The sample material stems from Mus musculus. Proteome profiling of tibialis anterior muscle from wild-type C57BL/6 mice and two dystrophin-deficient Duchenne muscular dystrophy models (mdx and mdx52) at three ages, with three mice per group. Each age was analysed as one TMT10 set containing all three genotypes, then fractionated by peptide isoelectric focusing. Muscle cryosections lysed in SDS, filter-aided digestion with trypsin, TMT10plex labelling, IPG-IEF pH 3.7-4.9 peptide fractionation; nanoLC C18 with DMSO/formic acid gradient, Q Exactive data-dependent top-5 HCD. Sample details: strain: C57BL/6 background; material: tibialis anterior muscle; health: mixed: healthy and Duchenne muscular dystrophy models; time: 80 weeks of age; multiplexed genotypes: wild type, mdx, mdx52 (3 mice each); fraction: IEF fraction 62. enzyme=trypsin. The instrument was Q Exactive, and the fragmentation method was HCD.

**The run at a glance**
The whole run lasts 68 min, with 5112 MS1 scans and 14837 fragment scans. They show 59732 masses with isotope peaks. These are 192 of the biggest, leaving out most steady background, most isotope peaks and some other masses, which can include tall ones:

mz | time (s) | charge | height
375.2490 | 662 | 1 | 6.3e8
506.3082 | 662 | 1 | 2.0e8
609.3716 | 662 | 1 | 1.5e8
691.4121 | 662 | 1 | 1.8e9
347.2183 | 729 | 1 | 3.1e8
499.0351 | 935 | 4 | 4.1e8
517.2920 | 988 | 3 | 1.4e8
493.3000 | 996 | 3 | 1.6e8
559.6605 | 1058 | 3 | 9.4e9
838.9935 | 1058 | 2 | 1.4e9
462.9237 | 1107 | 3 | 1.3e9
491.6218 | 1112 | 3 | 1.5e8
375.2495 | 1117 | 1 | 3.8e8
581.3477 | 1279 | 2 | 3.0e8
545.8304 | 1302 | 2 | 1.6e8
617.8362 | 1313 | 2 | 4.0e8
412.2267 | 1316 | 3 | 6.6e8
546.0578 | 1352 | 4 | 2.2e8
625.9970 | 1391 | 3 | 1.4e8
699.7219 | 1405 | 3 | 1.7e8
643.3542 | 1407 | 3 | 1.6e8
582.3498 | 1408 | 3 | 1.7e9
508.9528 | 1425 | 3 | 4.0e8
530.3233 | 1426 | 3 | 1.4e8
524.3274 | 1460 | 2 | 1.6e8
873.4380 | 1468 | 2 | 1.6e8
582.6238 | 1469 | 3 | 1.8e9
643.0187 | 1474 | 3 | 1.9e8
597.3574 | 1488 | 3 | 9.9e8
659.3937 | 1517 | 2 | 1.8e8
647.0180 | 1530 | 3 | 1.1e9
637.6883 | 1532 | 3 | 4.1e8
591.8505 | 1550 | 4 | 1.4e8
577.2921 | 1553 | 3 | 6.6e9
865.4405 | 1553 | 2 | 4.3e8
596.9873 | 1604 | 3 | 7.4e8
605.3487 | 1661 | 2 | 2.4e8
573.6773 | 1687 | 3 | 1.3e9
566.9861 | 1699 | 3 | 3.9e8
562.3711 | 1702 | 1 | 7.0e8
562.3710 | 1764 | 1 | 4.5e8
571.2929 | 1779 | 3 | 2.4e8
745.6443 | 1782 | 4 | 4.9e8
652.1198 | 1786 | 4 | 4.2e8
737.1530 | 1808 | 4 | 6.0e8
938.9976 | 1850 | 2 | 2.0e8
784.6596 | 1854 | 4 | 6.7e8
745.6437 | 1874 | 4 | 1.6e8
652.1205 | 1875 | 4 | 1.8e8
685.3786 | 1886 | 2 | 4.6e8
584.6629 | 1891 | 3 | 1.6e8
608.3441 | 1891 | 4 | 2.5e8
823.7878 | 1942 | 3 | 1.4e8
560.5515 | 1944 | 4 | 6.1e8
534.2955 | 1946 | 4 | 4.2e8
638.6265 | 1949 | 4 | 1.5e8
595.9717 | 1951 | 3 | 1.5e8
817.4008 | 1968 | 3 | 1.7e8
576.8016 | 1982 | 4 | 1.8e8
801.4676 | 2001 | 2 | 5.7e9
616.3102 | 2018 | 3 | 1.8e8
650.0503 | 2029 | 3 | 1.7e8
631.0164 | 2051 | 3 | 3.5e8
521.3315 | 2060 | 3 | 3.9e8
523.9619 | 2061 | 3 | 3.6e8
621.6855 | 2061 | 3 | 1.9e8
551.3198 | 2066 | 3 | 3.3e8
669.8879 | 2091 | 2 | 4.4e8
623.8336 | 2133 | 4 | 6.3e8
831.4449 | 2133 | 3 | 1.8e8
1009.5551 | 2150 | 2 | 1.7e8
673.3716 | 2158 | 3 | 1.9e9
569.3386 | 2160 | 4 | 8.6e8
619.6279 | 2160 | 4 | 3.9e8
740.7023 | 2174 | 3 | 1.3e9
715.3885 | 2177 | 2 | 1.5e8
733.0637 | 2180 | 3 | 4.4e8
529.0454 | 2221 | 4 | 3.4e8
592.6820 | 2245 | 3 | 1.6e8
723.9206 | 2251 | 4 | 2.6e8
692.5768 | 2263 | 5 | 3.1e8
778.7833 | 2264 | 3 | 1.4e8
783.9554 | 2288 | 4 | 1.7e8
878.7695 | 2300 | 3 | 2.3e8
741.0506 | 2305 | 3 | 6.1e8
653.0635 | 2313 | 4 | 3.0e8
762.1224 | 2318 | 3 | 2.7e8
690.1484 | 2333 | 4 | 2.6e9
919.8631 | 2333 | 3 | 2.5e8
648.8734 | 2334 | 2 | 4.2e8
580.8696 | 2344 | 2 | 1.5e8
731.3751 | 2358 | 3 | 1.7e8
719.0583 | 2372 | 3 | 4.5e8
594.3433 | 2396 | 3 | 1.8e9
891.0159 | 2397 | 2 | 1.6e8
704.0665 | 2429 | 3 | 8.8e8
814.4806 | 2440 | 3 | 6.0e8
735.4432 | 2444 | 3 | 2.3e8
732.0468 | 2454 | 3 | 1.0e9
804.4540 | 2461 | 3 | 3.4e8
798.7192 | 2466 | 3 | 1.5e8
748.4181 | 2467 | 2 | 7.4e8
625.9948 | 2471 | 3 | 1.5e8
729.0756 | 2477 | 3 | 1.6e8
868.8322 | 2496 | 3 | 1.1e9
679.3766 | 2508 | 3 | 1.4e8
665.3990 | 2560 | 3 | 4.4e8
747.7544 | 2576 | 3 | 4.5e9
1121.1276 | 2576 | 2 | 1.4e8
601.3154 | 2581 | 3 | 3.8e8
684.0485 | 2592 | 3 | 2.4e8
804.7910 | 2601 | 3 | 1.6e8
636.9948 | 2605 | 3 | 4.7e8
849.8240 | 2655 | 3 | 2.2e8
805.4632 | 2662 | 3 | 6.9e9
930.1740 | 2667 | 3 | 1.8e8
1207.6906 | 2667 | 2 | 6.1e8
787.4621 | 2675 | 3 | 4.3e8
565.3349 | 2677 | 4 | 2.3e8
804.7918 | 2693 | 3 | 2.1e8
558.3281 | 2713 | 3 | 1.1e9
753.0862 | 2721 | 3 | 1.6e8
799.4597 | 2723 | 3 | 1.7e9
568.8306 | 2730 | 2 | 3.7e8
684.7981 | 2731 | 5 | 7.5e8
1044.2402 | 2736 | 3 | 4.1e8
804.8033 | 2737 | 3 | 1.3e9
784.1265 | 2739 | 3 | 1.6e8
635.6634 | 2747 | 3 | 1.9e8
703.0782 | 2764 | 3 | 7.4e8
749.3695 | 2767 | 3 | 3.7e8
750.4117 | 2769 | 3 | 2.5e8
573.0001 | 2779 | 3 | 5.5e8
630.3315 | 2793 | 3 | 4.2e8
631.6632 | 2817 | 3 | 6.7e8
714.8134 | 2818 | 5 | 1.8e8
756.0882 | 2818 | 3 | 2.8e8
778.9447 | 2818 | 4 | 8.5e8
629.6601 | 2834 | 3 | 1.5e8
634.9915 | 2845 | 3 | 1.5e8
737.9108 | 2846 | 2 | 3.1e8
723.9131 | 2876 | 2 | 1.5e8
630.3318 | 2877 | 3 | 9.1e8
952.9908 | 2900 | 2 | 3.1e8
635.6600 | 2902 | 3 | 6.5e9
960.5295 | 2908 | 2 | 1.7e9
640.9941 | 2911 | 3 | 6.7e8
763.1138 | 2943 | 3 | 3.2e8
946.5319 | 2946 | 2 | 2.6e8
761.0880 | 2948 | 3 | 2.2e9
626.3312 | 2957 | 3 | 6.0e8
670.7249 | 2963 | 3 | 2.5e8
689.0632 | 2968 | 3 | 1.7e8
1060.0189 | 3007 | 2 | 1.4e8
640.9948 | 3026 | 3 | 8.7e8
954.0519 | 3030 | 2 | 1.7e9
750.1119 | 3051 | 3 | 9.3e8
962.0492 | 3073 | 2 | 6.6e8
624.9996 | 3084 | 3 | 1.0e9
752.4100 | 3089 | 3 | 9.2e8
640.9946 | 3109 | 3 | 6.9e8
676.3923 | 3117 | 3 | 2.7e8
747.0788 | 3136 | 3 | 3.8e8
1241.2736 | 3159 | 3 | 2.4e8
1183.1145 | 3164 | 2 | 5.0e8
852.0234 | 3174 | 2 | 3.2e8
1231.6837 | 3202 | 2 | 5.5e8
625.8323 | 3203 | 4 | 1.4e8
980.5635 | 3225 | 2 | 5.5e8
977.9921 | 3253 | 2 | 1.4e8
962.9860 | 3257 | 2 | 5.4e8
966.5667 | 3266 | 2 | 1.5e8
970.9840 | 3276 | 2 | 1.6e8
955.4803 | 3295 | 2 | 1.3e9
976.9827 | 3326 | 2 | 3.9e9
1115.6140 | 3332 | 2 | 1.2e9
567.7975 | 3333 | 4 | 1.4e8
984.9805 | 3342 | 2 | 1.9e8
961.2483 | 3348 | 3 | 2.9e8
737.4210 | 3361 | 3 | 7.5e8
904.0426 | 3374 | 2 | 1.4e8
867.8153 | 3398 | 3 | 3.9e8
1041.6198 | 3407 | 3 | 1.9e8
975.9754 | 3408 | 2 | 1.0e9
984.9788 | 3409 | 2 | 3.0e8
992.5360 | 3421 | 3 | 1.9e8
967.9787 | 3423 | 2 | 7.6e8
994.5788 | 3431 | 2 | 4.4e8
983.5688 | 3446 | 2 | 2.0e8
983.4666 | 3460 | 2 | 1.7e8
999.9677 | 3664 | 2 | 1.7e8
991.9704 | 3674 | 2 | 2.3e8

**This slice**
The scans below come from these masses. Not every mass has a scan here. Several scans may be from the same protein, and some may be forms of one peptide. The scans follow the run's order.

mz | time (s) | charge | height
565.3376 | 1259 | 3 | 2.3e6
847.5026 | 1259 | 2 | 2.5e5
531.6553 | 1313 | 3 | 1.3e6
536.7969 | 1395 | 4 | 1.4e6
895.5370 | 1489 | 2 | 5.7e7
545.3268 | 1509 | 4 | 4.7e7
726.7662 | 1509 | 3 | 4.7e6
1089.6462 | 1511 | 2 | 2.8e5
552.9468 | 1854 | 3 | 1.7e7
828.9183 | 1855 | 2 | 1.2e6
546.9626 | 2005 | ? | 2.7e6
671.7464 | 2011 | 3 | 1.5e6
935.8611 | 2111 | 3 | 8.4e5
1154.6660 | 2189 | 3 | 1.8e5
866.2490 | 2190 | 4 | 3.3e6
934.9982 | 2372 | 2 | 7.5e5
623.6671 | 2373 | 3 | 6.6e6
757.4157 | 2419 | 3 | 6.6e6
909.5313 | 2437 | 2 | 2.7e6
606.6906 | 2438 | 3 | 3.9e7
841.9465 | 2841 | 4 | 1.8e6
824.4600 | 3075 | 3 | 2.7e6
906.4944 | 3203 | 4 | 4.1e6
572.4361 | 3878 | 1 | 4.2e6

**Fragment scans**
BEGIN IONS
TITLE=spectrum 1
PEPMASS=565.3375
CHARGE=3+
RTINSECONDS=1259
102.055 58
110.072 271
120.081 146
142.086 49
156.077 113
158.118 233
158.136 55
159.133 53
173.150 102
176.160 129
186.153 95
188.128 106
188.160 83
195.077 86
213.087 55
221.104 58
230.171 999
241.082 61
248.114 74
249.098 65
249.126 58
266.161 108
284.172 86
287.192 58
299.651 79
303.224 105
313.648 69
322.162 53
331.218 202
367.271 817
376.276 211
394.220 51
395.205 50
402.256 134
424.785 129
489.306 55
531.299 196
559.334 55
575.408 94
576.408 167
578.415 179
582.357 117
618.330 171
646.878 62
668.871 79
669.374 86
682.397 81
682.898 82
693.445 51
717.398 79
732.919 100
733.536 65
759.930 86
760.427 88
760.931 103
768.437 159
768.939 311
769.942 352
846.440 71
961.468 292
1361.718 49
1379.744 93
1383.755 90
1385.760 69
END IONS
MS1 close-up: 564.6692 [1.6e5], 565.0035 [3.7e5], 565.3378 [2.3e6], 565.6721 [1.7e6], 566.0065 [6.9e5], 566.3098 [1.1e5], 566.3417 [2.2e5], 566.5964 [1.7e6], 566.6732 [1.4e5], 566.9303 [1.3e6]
Suggested sequence: [+229.1629]-TAESVEDK[+229.1629]K[+229.1629] - 99%
Interpreted peaks: [(102.055, "imm E"), (230.171, "tag ion"), (303.224, "a1+"), (331.218, "b1+"), (367.271, "y2++"), (376.276, "y1+"), (402.256, "b2+"), (424.785, "y3++"), (489.306, "y4++"), (531.299, "b3+"), (559.334, "parent-H2O+++"), (582.357, "y6++"), (618.330, "b4+"), (646.878, "y7++"), (682.397, "y8++"), (682.898, "y8++ iso1"), (717.398, "b5+"), (733.536, "y2+"), (846.440, "b6+"), (961.468, "b7+")]

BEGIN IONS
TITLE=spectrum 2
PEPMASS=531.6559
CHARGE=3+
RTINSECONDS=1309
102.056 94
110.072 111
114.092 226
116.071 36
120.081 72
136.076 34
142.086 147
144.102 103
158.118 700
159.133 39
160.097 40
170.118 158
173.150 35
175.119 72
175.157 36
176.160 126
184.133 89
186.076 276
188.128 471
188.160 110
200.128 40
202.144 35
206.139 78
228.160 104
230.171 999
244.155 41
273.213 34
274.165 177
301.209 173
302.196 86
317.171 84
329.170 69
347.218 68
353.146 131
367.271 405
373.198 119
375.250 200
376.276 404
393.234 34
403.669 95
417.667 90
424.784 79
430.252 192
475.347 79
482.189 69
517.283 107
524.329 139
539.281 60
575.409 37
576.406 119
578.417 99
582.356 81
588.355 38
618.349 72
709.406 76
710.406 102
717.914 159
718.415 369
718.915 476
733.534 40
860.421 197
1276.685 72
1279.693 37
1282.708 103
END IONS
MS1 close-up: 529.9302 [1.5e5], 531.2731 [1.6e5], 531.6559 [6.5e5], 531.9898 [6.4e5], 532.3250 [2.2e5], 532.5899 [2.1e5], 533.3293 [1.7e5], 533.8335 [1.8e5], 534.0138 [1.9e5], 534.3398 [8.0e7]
Compared with scan 1, this peptide measures about 101.04 Da lighter. Recurring here: scan 1's y1+, y2+, y2++, y3++ and y6++. Moved by the same mass: scan 1's b2+ to 301.209 (b1+ here), b3+ to 430.252 (b2+ here), b4+ to 517.283 (b3+ here), b7+ to 860.421 (b6+ here).
Suggested sequence: [+229.1629]-AESVEDK[+229.1629]K[+229.1629] - 99%
Interpreted peaks: [(102.056, "imm E"), (230.171, "tag ion"), (273.213, "a1+"), (301.209, "b1+"), (367.271, "y2++"), (376.276, "y1+"), (424.784, "y3++"), (430.252, "b2+"), (517.283, "b3+"), (582.356, "y6++"), (733.534, "y2+"), (860.421, "b6+")]

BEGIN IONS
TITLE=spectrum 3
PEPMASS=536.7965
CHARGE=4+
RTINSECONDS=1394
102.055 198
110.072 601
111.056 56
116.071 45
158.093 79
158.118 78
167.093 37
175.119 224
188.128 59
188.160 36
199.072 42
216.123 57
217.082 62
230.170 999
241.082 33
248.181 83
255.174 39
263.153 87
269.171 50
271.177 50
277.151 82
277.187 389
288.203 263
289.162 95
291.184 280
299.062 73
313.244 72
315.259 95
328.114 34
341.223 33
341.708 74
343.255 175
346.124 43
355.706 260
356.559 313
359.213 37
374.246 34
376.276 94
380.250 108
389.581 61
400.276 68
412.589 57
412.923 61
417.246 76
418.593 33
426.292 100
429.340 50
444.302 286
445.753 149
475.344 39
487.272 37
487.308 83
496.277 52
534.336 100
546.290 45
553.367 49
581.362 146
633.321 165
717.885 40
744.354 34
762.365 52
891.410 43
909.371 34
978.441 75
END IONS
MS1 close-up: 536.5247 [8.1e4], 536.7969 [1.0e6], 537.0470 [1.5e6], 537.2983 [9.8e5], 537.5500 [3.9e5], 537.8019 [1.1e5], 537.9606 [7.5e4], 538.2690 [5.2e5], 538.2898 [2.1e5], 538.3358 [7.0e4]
Suggested sequence: [+229.1629]-ITHEK[+229.1629]VSEESEELR - 99%
Interpreted peaks: [(102.055, "imm E"), (110.072, "imm H"), (158.093, "y1-NH3+"), (175.119, "y1+"), (199.072, "internal-SE-H2O"), (217.082, "internal-SE"), (230.170, "tag ion"), (271.177, "y2-NH3+"), (288.203, "y2+"), (291.184, "b3++"), (315.259, "a1+"), (328.114, "internal-SEE-H2O"), (343.255, "b1+"), (346.124, "internal-SEE"), (355.706, "b4++"), (356.559, "b5+++"), (389.581, "b6+++"), (417.246, "y3+"), (418.593, "b7+++"), (426.292, "b2-H2O+"), (444.302, "b2+"), (487.308, "internal-EK[+229.1629]"), (534.336, "b5++"), (546.290, "y4+"), (553.367, "a3+"), (581.362, "b3+"), (633.321, "y5+"), (717.885, "y10++"), (744.354, "y6-H2O+"), (762.365, "y6+"), (891.410, "y7+"), (978.441, "y8+")]

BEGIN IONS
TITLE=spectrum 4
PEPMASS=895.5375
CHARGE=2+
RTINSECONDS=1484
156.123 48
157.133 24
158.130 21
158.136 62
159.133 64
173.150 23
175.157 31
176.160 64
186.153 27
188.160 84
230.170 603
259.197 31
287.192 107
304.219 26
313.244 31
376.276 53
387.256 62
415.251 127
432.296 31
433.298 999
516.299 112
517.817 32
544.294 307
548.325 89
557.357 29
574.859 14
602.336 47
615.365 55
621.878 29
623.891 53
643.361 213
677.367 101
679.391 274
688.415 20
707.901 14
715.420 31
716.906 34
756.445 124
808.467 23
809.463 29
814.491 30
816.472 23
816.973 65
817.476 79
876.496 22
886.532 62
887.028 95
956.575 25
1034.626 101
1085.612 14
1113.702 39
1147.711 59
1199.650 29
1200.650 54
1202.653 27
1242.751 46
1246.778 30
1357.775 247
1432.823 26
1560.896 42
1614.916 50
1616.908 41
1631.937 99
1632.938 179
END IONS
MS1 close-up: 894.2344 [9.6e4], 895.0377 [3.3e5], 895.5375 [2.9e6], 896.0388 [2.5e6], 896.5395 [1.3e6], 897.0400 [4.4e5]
Suggested sequence: [+229.1629]-GQEVIK[+229.1629]EDGK[+229.1629] - 99%
Interpreted peaks: [(230.170, "tag ion"), (259.197, "a1+"), (287.192, "b1+"), (376.276, "y1+"), (387.256, "a2+"), (415.251, "b2+"), (433.298, "y2+"), (516.299, "a3+"), (517.817, "y5++"), (544.294, "b3+"), (548.325, "y3+"), (557.357, "b6++"), (602.336, "internal-K[+229.1629]ED"), (615.365, "a4+"), (621.878, "b7++"), (623.891, "y7++"), (643.361, "b4+"), (677.367, "y4+"), (679.391, "b8++"), (688.415, "y8++"), (707.901, "b9++"), (715.420, "internal-IK[+229.1629]ED"), (756.445, "b5+"), (886.532, "parent-H2O++"), (887.028, "parent-NH3++"), (1034.626, "y5+"), (1113.702, "b6+"), (1147.711, "y6+"), (1242.751, "b7+"), (1246.778, "y7+"), (1357.775, "b8+")]

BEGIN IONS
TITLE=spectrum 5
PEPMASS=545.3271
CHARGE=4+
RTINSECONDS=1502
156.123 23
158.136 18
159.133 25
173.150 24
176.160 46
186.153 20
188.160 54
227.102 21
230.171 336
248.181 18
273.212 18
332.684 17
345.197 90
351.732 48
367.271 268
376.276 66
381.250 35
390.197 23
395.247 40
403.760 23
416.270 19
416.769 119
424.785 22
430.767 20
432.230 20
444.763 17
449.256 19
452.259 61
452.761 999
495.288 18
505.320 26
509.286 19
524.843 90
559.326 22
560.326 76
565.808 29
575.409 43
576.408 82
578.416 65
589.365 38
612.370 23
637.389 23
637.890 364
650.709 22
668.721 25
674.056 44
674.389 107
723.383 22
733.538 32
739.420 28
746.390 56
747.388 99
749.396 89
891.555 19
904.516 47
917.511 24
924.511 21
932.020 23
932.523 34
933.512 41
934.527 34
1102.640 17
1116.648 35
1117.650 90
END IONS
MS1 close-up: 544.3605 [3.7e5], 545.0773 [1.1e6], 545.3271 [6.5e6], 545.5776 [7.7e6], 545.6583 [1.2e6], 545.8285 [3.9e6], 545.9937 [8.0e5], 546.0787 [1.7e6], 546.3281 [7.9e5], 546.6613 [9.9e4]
Suggested sequence: [+229.1629]-DSK[+229.1629]DPESLDK[+229.1629]K[+229.1629] - 99%
Interpreted peaks: [(227.102, "internal-PE"), (230.171, "tag ion"), (345.197, "b1+"), (367.271, "y2++"), (376.276, "y1+"), (395.247, "b3++"), (416.270, "y3-NH3++"), (424.785, "y3++"), (432.230, "b2+"), (452.761, "b4++"), (524.843, "y5++"), (560.326, "internal-SK[+229.1629]D"), (565.808, "b6++"), (589.365, "y6++"), (637.890, "y7++"), (723.383, "b9++"), (733.538, "y2+"), (904.516, "b4+")]

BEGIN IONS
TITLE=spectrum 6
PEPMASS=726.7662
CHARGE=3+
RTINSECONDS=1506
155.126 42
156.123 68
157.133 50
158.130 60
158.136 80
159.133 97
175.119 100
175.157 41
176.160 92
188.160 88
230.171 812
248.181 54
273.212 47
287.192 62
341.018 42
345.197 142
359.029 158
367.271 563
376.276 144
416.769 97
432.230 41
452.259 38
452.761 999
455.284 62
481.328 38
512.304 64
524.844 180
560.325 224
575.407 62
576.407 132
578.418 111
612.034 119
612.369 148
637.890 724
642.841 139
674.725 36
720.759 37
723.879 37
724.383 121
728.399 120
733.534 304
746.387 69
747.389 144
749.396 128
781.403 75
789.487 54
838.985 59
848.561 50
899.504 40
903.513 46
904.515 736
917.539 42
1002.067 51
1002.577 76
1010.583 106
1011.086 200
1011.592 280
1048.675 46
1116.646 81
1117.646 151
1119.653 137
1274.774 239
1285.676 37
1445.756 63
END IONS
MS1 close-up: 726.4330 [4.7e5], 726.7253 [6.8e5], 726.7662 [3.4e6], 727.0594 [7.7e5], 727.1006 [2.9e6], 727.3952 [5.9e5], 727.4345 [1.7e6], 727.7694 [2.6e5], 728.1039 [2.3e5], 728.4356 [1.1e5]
The same neutral mass as scan 5, at another charge and at about the same time. Recurring here: scan 5's b2+, b4+, b4++, y1+, y2+, y2++, y5++ and y7++.
Suggested sequence: [+229.1629]-DSK[+229.1629]DPESLDK[+229.1629]K[+229.1629] - 99%
Interpreted peaks: [(230.171, "tag ion"), (345.197, "b1+"), (367.271, "y2++"), (376.276, "y1+"), (432.230, "b2+"), (452.761, "b4++"), (481.328, "y4++"), (524.844, "y5++"), (560.325, "internal-SK[+229.1629]D"), (612.034, "y10+++"), (612.369, "y10+++ iso1"), (637.890, "y7++"), (720.759, "parent-H2O+++"), (733.534, "y2+"), (789.487, "b3+"), (848.561, "y3+"), (899.504, "internal-PESLDK[+229.1629]"), (904.515, "b4+"), (1048.675, "y5+"), (1274.774, "y7+"), (1445.756, "b9+")]

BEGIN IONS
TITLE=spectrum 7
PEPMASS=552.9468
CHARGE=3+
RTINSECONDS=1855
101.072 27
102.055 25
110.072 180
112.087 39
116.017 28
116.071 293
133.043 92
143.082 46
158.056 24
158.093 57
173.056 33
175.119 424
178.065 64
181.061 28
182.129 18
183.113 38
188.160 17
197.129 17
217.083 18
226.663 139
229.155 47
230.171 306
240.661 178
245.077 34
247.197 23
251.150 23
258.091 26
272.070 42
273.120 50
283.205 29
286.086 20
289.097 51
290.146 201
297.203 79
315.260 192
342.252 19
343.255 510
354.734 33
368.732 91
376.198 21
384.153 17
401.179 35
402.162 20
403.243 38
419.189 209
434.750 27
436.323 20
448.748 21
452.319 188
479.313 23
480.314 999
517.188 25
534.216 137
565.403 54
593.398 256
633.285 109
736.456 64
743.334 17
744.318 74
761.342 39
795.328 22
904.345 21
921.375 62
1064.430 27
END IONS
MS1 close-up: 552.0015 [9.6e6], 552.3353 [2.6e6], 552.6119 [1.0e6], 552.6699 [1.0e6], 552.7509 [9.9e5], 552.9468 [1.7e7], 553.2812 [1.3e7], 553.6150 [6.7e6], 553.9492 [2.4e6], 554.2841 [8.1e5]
Suggested sequence: [+229.1629]-IHLE[+14.0157]C[+57.0215]QVDEDR - 90%
Interpreted peaks: [(101.072, "imm Q"), (102.055, "imm E"), (110.072, "imm H"), (112.087, "imm R-NH3"), (133.043, "imm C(cam)"), (158.093, "y1-NH3+"), (175.119, "y1+"), (217.083, "internal-DE-CO"), (230.171, "tag ion"), (240.661, "b2++"), (245.077, "internal-DE"), (251.150, "internal-HL"), (273.120, "y2-NH3+"), (289.097, "internal-C[+57.0215]Q"), (290.146, "y2+"), (297.203, "b3++"), (315.260, "a1+"), (343.255, "b1+"), (368.732, "b4++"), (401.179, "y3-H2O+"), (402.162, "y3-NH3+"), (419.189, "y3+"), (448.748, "b5++"), (452.319, "a2+"), (480.314, "b2+"), (517.188, "y4-NH3+"), (534.216, "y4+"), (565.403, "a3+"), (593.398, "b3+"), (633.285, "y5+"), (736.456, "b4+"), (743.334, "y6-H2O+"), (744.318, "y6-NH3+"), (761.342, "y6+"), (904.345, "y7-NH3+"), (921.375, "y7+"), (1064.430, "y8+")]

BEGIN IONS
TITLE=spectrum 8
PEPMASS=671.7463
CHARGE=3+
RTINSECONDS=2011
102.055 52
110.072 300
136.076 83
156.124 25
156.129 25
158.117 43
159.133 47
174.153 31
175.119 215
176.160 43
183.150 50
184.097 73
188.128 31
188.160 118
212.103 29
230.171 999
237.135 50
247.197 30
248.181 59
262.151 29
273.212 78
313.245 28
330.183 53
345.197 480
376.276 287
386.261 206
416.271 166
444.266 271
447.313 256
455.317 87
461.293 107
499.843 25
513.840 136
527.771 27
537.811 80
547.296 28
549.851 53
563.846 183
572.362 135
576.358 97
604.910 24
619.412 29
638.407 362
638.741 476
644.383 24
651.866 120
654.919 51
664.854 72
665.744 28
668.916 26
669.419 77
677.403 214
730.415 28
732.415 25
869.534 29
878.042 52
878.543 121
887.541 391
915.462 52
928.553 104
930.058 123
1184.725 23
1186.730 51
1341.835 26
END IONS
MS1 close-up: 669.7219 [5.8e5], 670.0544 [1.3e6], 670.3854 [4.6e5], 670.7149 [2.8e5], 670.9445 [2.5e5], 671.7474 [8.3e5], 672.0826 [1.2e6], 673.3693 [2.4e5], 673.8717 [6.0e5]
Suggested sequence: [+229.1629]-DVK[+100.0160]PK[+229.1629]PITEAK[+229.1629] - 55%
Interpreted peaks: [(102.055, "imm E"), (230.171, "tag ion"), (345.197, "b1+"), (376.276, "y1+"), (416.271, "a2+"), (444.266, "b2+"), (447.313, "y2+"), (563.846, "b5++"), (576.358, "y3+"), (644.383, "a3+"), (665.744, "parent-H2O+++"), (668.916, "b7++"), (677.403, "y4+"), (869.534, "y6-H2O+"), (887.541, "y6+")]

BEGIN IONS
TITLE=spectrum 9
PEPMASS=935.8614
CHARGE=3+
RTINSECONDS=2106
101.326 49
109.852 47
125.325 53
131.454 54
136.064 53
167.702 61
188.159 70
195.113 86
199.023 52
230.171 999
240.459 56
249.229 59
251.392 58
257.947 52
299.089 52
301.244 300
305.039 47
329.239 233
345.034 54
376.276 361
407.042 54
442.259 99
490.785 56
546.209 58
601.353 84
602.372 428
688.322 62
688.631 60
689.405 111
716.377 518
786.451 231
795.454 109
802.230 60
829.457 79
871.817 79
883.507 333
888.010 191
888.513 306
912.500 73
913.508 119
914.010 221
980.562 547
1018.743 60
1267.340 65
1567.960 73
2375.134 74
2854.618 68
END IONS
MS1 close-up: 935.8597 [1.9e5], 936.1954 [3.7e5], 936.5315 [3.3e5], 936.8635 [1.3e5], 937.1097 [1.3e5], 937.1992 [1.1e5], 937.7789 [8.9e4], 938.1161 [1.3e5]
Suggested sequence: [+229.1629]-VTGNDITTPPNK[+229.1629]EPPPSPEK[+229.1629] - 99%
Interpreted peaks: [(195.113, "internal-PP"), (230.171, "tag ion"), (301.244, "a1+"), (329.239, "b1+"), (376.276, "y1+"), (442.259, "y6++"), (490.785, "y7++"), (601.353, "b4+"), (602.372, "y3+"), (689.405, "y4+"), (716.377, "b5+"), (786.451, "y5+"), (795.454, "internal-PPNK[+229.1629]E"), (829.457, "b6+"), (883.507, "y6+"), (888.010, "y12++"), (888.513, "y12++ iso1"), (912.500, "b7-H2O+"), (913.508, "b13++"), (914.010, "b13++ iso1"), (980.562, "y7+")]

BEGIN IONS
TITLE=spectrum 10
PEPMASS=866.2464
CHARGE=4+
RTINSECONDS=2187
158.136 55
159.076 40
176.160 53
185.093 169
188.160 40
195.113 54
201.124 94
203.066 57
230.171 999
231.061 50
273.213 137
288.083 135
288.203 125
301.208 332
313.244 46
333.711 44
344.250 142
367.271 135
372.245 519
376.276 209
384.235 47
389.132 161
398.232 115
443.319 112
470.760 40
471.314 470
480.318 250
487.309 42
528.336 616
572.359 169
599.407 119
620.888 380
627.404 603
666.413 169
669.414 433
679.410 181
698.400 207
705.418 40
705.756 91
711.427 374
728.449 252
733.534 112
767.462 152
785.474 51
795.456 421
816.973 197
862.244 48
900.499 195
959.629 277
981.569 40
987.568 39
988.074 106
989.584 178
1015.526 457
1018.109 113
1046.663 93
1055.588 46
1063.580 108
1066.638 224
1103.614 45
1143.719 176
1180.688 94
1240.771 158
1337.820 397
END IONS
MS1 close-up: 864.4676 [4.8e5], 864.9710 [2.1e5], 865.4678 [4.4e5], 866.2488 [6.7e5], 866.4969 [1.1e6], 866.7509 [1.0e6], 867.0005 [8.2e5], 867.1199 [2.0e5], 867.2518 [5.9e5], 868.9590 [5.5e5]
Suggested sequence: [+229.1629]-AAVGVTGN[+0.9840]DITTPPNK[+229.1629]EPPPSPEK[+229.1629]K[+229.1629] - 99%
Interpreted peaks: [(159.076, "internal-TG"), (185.093, "internal-PS"), (195.113, "internal-PP"), (201.124, "internal-VT"), (203.066, "internal-N[+0.9840]D-CO"), (230.171, "tag ion"), (231.061, "internal-N[+0.9840]D"), (273.213, "a1+"), (288.083, "internal-GN[+0.9840]D"), (301.208, "b1+"), (344.250, "a2+"), (367.271, "y2++"), (372.245, "b2+"), (376.276, "y1+"), (389.132, "internal-TGN[+0.9840]D"), (443.319, "a3+"), (471.314, "b3+"), (480.318, "y4++"), (487.309, "internal-K[+229.1629]E"), (528.336, "b4+"), (572.359, "y6++"), (599.407, "a5+"), (620.888, "y7++"), (627.404, "b5+"), (666.413, "internal-PPNK[+229.1629]"), (669.414, "y8++"), (698.400, "internal-PNK[+229.1629]E"), (711.427, "y13+++"), (728.449, "b6+"), (733.534, "y2+"), (767.462, "b7-H2O+"), (785.474, "b7+"), (795.456, "internal-PPNK[+229.1629]E"), (900.499, "b8+"), (959.629, "y4+"), (1015.526, "b9+"), (1018.109, "y12++"), (1046.663, "y5+"), (1066.638, "y13++"), (1143.719, "y6+"), (1240.771, "y7+"), (1337.820, "y8+")]

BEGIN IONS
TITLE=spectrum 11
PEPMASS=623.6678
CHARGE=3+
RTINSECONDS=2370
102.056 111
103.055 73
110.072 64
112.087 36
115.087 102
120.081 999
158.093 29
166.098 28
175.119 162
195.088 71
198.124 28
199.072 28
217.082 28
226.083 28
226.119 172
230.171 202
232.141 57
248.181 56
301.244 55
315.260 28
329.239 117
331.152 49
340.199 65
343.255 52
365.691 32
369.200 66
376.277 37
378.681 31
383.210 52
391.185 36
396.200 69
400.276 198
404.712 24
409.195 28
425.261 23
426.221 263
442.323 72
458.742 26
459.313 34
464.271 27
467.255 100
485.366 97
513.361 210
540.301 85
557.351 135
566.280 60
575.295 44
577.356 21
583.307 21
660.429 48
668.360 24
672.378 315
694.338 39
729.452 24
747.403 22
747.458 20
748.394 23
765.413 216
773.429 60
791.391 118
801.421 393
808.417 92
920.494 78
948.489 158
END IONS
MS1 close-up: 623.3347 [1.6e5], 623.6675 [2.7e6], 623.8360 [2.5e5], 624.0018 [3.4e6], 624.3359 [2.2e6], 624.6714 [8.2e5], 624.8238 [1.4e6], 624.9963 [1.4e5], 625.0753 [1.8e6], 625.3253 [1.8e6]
Suggested sequence: [+229.1629]-VIDDEFLPQR[+0.9840]GHGR - 90%
Interpreted peaks: [(102.056, "imm E"), (110.072, "imm H"), (112.087, "imm R-NH3"), (120.081, "imm F"), (158.093, "y1-NH3+"), (175.119, "y1+"), (195.088, "internal-GH"), (198.124, "internal-PQ-CO"), (226.119, "internal-PQ"), (230.171, "tag ion"), (232.141, "y2+"), (301.244, "a1+"), (329.239, "b1+"), (369.200, "y3+"), (396.200, "y7-NH3++"), (404.712, "y7++"), (409.195, "y4-NH3+"), (426.221, "y4+"), (442.323, "b2+"), (557.351, "b3+"), (566.280, "y5-NH3+"), (583.307, "y5+"), (672.378, "b4+"), (694.338, "y6-NH3+"), (773.429, "a5+"), (791.391, "y7-NH3+"), (801.421, "b5+"), (808.417, "y7+"), (920.494, "a6+"), (948.489, "b6+")]

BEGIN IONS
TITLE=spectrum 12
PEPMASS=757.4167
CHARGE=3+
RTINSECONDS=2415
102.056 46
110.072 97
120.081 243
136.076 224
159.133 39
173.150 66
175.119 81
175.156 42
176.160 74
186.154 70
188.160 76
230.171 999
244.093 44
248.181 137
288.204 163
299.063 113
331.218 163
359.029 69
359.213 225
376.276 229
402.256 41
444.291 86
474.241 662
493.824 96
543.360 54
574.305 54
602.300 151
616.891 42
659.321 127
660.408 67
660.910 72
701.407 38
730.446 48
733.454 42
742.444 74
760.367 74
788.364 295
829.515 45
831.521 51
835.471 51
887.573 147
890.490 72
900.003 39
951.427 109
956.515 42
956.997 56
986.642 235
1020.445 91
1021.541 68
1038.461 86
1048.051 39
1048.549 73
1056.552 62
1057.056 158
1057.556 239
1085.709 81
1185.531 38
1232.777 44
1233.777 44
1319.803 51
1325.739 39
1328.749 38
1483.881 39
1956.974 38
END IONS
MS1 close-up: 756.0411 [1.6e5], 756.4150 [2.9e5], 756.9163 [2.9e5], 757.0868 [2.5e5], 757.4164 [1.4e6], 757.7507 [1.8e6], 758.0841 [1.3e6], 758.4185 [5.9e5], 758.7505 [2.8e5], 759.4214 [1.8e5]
Suggested sequence: [+229.1629]-EDQGEYSFVVD[-18.0106]GK[+229.1629]K[+229.1629] - 90%
Interpreted peaks: [(102.056, "imm E"), (120.081, "imm F"), (136.076, "imm Y"), (230.171, "tag ion"), (244.093, "internal-DQ"), (331.218, "a1+"), (359.213, "b1+"), (376.276, "y1+"), (444.291, "y4++"), (474.241, "b2+"), (493.824, "y5++"), (543.360, "y6++"), (574.305, "a3+"), (602.300, "b3+"), (616.891, "y7++"), (659.321, "b4+"), (660.408, "y8++"), (660.910, "y8++ iso1"), (760.367, "a5+"), (788.364, "b5+"), (887.573, "y4+"), (890.490, "y12-NH3++"), (951.427, "b6+"), (956.515, "y13++"), (986.642, "y5+"), (1020.445, "b7-H2O+"), (1038.461, "b7+"), (1085.709, "y6+"), (1185.531, "b8+"), (1232.777, "y7+"), (1233.777, "y7+ iso1"), (1319.803, "y8+")]

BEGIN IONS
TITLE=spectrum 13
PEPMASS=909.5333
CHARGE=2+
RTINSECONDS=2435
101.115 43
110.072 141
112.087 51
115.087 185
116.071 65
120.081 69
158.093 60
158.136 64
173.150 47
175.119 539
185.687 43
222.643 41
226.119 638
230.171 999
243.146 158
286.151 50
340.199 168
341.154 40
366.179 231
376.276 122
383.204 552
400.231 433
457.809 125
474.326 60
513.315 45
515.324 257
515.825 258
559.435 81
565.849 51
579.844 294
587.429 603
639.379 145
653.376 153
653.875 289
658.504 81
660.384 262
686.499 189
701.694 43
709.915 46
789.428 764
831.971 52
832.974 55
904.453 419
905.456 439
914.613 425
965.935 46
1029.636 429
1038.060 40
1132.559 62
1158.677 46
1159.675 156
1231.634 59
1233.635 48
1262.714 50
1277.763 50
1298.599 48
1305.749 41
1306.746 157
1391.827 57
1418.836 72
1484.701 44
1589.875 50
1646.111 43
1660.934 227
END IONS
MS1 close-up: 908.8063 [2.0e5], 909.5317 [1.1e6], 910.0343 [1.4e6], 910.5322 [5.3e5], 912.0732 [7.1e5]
Suggested sequence: [+229.1629]-K[+229.1629]VIDDEFLPQR - 99%
Interpreted peaks: [(112.087, "imm R-NH3"), (120.081, "imm F"), (158.093, "y1-NH3+"), (175.119, "y1+"), (226.119, "internal-PQ"), (230.171, "tag ion"), (286.151, "y2-NH3+"), (383.204, "y3-NH3+"), (400.231, "y3+"), (513.315, "y4+"), (515.324, "b5++"), (515.825, "b5++ iso1"), (559.435, "a1+"), (579.844, "b6++"), (587.429, "b1+"), (653.376, "b7++"), (658.504, "a2+"), (660.384, "y5+"), (686.499, "b2+"), (709.915, "b8++"), (789.428, "y6+"), (904.453, "y7+"), (905.456, "y7+ iso1"), (914.613, "b4+"), (1029.636, "b5+"), (1132.559, "y9+"), (1158.677, "b6+"), (1231.634, "y10+"), (1305.749, "b7+"), (1418.836, "b8+")]

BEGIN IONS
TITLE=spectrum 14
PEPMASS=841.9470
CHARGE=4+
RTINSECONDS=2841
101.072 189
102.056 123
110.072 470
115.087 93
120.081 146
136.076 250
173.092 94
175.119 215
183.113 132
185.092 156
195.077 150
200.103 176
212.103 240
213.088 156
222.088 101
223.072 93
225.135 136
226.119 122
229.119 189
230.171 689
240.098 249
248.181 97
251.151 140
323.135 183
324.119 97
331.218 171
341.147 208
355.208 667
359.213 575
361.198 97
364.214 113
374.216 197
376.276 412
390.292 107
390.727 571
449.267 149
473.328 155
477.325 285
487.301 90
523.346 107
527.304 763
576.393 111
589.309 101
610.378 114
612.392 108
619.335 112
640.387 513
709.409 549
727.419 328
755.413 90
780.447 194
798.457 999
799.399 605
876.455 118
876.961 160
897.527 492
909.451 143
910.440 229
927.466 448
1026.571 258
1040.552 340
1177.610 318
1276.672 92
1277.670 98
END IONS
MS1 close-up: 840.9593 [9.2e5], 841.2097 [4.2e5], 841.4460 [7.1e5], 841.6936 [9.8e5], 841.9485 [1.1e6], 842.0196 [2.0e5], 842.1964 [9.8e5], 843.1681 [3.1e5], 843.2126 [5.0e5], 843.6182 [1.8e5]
Suggested sequence: [+229.1629]-EPAISAVEQTAQ[+0.9840]RTTTTAVHIQPAQEQAR selected as M+2 - 45%; else [+229.1629]-EPAISAVEQ[+0.9840]TAQRTTTTAVHIQPAQEQAR selected as M+2 - 30%; else [+229.1629]-EPAISAVEQTAQRTTTTAVHIQPAQEQAR selected as M+3 - 10%
Deamidation and a 13C precursor both add about 1 Da.
Interpreted peaks under the best match: [(101.072, "imm Q"), (102.056, "imm E"), (110.072, "imm H"), (173.092, "internal-TA"), (175.119, "y1+"), (200.103, "internal-AQ"), (226.119, "internal-QP"), (229.119, "internal-VE"), (230.171, "tag ion"), (251.151, "internal-HI"), (331.218, "a1+"), (359.213, "b1+"), (374.216, "y3+"), (527.304, "b3+"), (589.309, "y10++"), (612.392, "a4+"), (640.387, "b4+"), (709.409, "b5-H2O+"), (727.419, "b5+"), (780.447, "b6-H2O+"), (798.457, "b6+"), (876.455, "y16++"), (876.961, "y16++ iso1"), (897.527, "b7+"), (909.451, "y8-H2O+"), (910.440, "y8-NH3+"), (927.466, "y8+"), (1026.571, "b8+"), (1040.552, "y9+"), (1177.610, "y10+"), (1276.672, "y11+"), (1277.670, "y11+ iso1")]

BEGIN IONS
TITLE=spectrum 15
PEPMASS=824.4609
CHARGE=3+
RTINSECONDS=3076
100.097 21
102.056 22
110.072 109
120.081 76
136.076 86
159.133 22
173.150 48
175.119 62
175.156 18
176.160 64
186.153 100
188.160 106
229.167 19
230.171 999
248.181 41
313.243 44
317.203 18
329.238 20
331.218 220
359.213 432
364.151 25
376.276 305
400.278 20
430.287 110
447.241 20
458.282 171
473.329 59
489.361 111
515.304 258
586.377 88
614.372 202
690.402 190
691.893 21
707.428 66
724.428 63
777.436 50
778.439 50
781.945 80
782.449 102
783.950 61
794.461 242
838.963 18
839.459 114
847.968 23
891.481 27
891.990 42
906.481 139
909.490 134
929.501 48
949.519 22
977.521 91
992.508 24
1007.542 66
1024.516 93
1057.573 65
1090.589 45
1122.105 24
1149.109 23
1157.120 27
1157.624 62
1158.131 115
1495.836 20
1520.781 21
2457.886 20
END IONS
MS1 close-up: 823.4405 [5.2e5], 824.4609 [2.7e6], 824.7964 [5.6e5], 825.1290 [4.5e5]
Suggested sequence: [+229.1629]-EVGVYEALK[+229.1629]DDSW[+31.9898]LK[+229.1629] - 90%
Interpreted peaks: [(102.056, "imm E"), (136.076, "imm Y"), (230.171, "tag ion"), (331.218, "a1+"), (359.213, "b1+"), (364.151, "internal-YEA"), (376.276, "y1+"), (430.287, "a2+"), (458.282, "b2+"), (489.361, "y2+"), (515.304, "b3+"), (586.377, "a4+"), (614.372, "b4+"), (690.402, "y3-NH3+"), (707.428, "y3+"), (724.428, "b9++"), (777.436, "b5+"), (778.439, "b5+ iso1"), (781.945, "b10++"), (782.449, "b10++ iso1"), (794.461, "y4+"), (838.963, "y10-H2O++"), (839.459, "b11++"), (847.968, "y10++"), (891.481, "y5-H2O+"), (906.481, "b6+"), (909.490, "y5+"), (929.501, "y11++"), (949.519, "a7+"), (977.521, "b7+"), (1007.542, "y13++"), (1024.516, "y6+"), (1090.589, "b8+")]

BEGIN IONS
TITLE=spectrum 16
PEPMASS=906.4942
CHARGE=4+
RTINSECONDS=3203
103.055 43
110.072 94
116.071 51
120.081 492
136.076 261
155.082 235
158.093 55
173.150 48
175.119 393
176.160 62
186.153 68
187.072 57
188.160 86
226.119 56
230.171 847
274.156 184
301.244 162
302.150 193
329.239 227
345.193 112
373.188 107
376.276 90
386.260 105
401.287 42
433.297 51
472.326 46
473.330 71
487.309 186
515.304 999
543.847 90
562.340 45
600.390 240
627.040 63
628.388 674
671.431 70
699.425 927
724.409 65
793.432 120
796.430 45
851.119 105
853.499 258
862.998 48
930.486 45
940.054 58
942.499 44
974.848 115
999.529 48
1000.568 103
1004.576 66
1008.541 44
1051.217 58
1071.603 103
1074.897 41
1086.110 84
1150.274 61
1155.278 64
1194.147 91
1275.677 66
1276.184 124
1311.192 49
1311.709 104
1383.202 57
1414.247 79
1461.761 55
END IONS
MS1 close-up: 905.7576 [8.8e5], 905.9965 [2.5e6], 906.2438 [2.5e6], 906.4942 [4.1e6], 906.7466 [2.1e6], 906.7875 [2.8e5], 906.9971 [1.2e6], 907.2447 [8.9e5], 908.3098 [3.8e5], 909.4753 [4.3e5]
Suggested sequence: no peptide assigned

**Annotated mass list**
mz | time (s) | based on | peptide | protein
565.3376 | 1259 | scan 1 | [+229.1629]-TAESVEDK[+229.1629]K[+229.1629] | a variant or close relative of Ttn
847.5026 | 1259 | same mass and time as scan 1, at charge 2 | [+229.1629]-TAESVEDK[+229.1629]K[+229.1629] | a variant or close relative of Ttn
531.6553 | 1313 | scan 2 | [+229.1629]-AESVEDK[+229.1629]K[+229.1629] | a variant or close relative of Ttn
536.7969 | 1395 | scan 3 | [+229.1629]-ITHEK[+229.1629]VSEESEELR | Ttn
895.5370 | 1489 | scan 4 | [+229.1629]-GQEVIK[+229.1629]EDGK[+229.1629] | Ttn
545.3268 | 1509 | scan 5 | [+229.1629]-DSK[+229.1629]DPESLDK[+229.1629]K[+229.1629] | Map4
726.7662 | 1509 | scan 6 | [+229.1629]-DSK[+229.1629]DPESLDK[+229.1629]K[+229.1629] | Map4
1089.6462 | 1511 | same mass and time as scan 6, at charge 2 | [+229.1629]-DSK[+229.1629]DPESLDK[+229.1629]K[+229.1629] | Map4
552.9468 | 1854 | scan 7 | [+229.1629]-IHLE[+14.0157]C[+57.0215]QVDEDR | Ttn
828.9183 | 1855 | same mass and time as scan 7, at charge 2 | [+229.1629]-IHLE[+14.0157]C[+57.0215]QVDEDR | Ttn
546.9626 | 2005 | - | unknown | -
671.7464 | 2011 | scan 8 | [+229.1629]-DVK[+100.0160]PK[+229.1629]PITEAK[+229.1629] (uncertain) | Map4, if the peptide is right
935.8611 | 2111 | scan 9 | [+229.1629]-VTGNDITTPPNK[+229.1629]EPPPSPEK[+229.1629] | Map4
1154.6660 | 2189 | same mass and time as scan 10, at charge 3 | [+229.1629]-AAVGVTGN[+0.9840]DITTPPNK[+229.1629]EPPPSPEK[+229.1629]K[+229.1629] | Map4
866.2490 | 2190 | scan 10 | [+229.1629]-AAVGVTGN[+0.9840]DITTPPNK[+229.1629]EPPPSPEK[+229.1629]K[+229.1629] | Map4
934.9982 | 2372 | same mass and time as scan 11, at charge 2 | [+229.1629]-VIDDEFLPQR[+0.9840]GHGR | Map4
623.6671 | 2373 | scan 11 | [+229.1629]-VIDDEFLPQR[+0.9840]GHGR | Map4
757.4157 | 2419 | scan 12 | [+229.1629]-EDQGEYSFVVD[-18.0106]GK[+229.1629]K[+229.1629] | Ttn
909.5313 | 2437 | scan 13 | [+229.1629]-K[+229.1629]VIDDEFLPQR | Map4
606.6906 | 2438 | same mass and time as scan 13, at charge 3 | [+229.1629]-K[+229.1629]VIDDEFLPQR | Map4
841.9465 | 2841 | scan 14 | [+229.1629]-EPAISAVEQTAQ[+0.9840]RTTTTAVHIQPAQEQAR selected as M+2 (uncertain) | Ttn
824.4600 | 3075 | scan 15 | [+229.1629]-EVGVYEALK[+229.1629]DDSW[+31.9898]LK[+229.1629] | Mdh1
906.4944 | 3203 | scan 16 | unknown | -
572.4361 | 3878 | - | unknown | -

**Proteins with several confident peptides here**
- Scans 1, 2, 3, 4, 7, 12 and 14: 7 peptides of Titin (Ttn, A2ASS6) or of its close relatives.
- Scans 5, 6, 9, 10, 11 and 13: 5 peptides of Microtubule-associated protein (Map4, A0A0G2JFH2). These scans cover residues 107-121, 960-970 and 1108-1132 of its 1441 residues. Scan 8 may belong here too.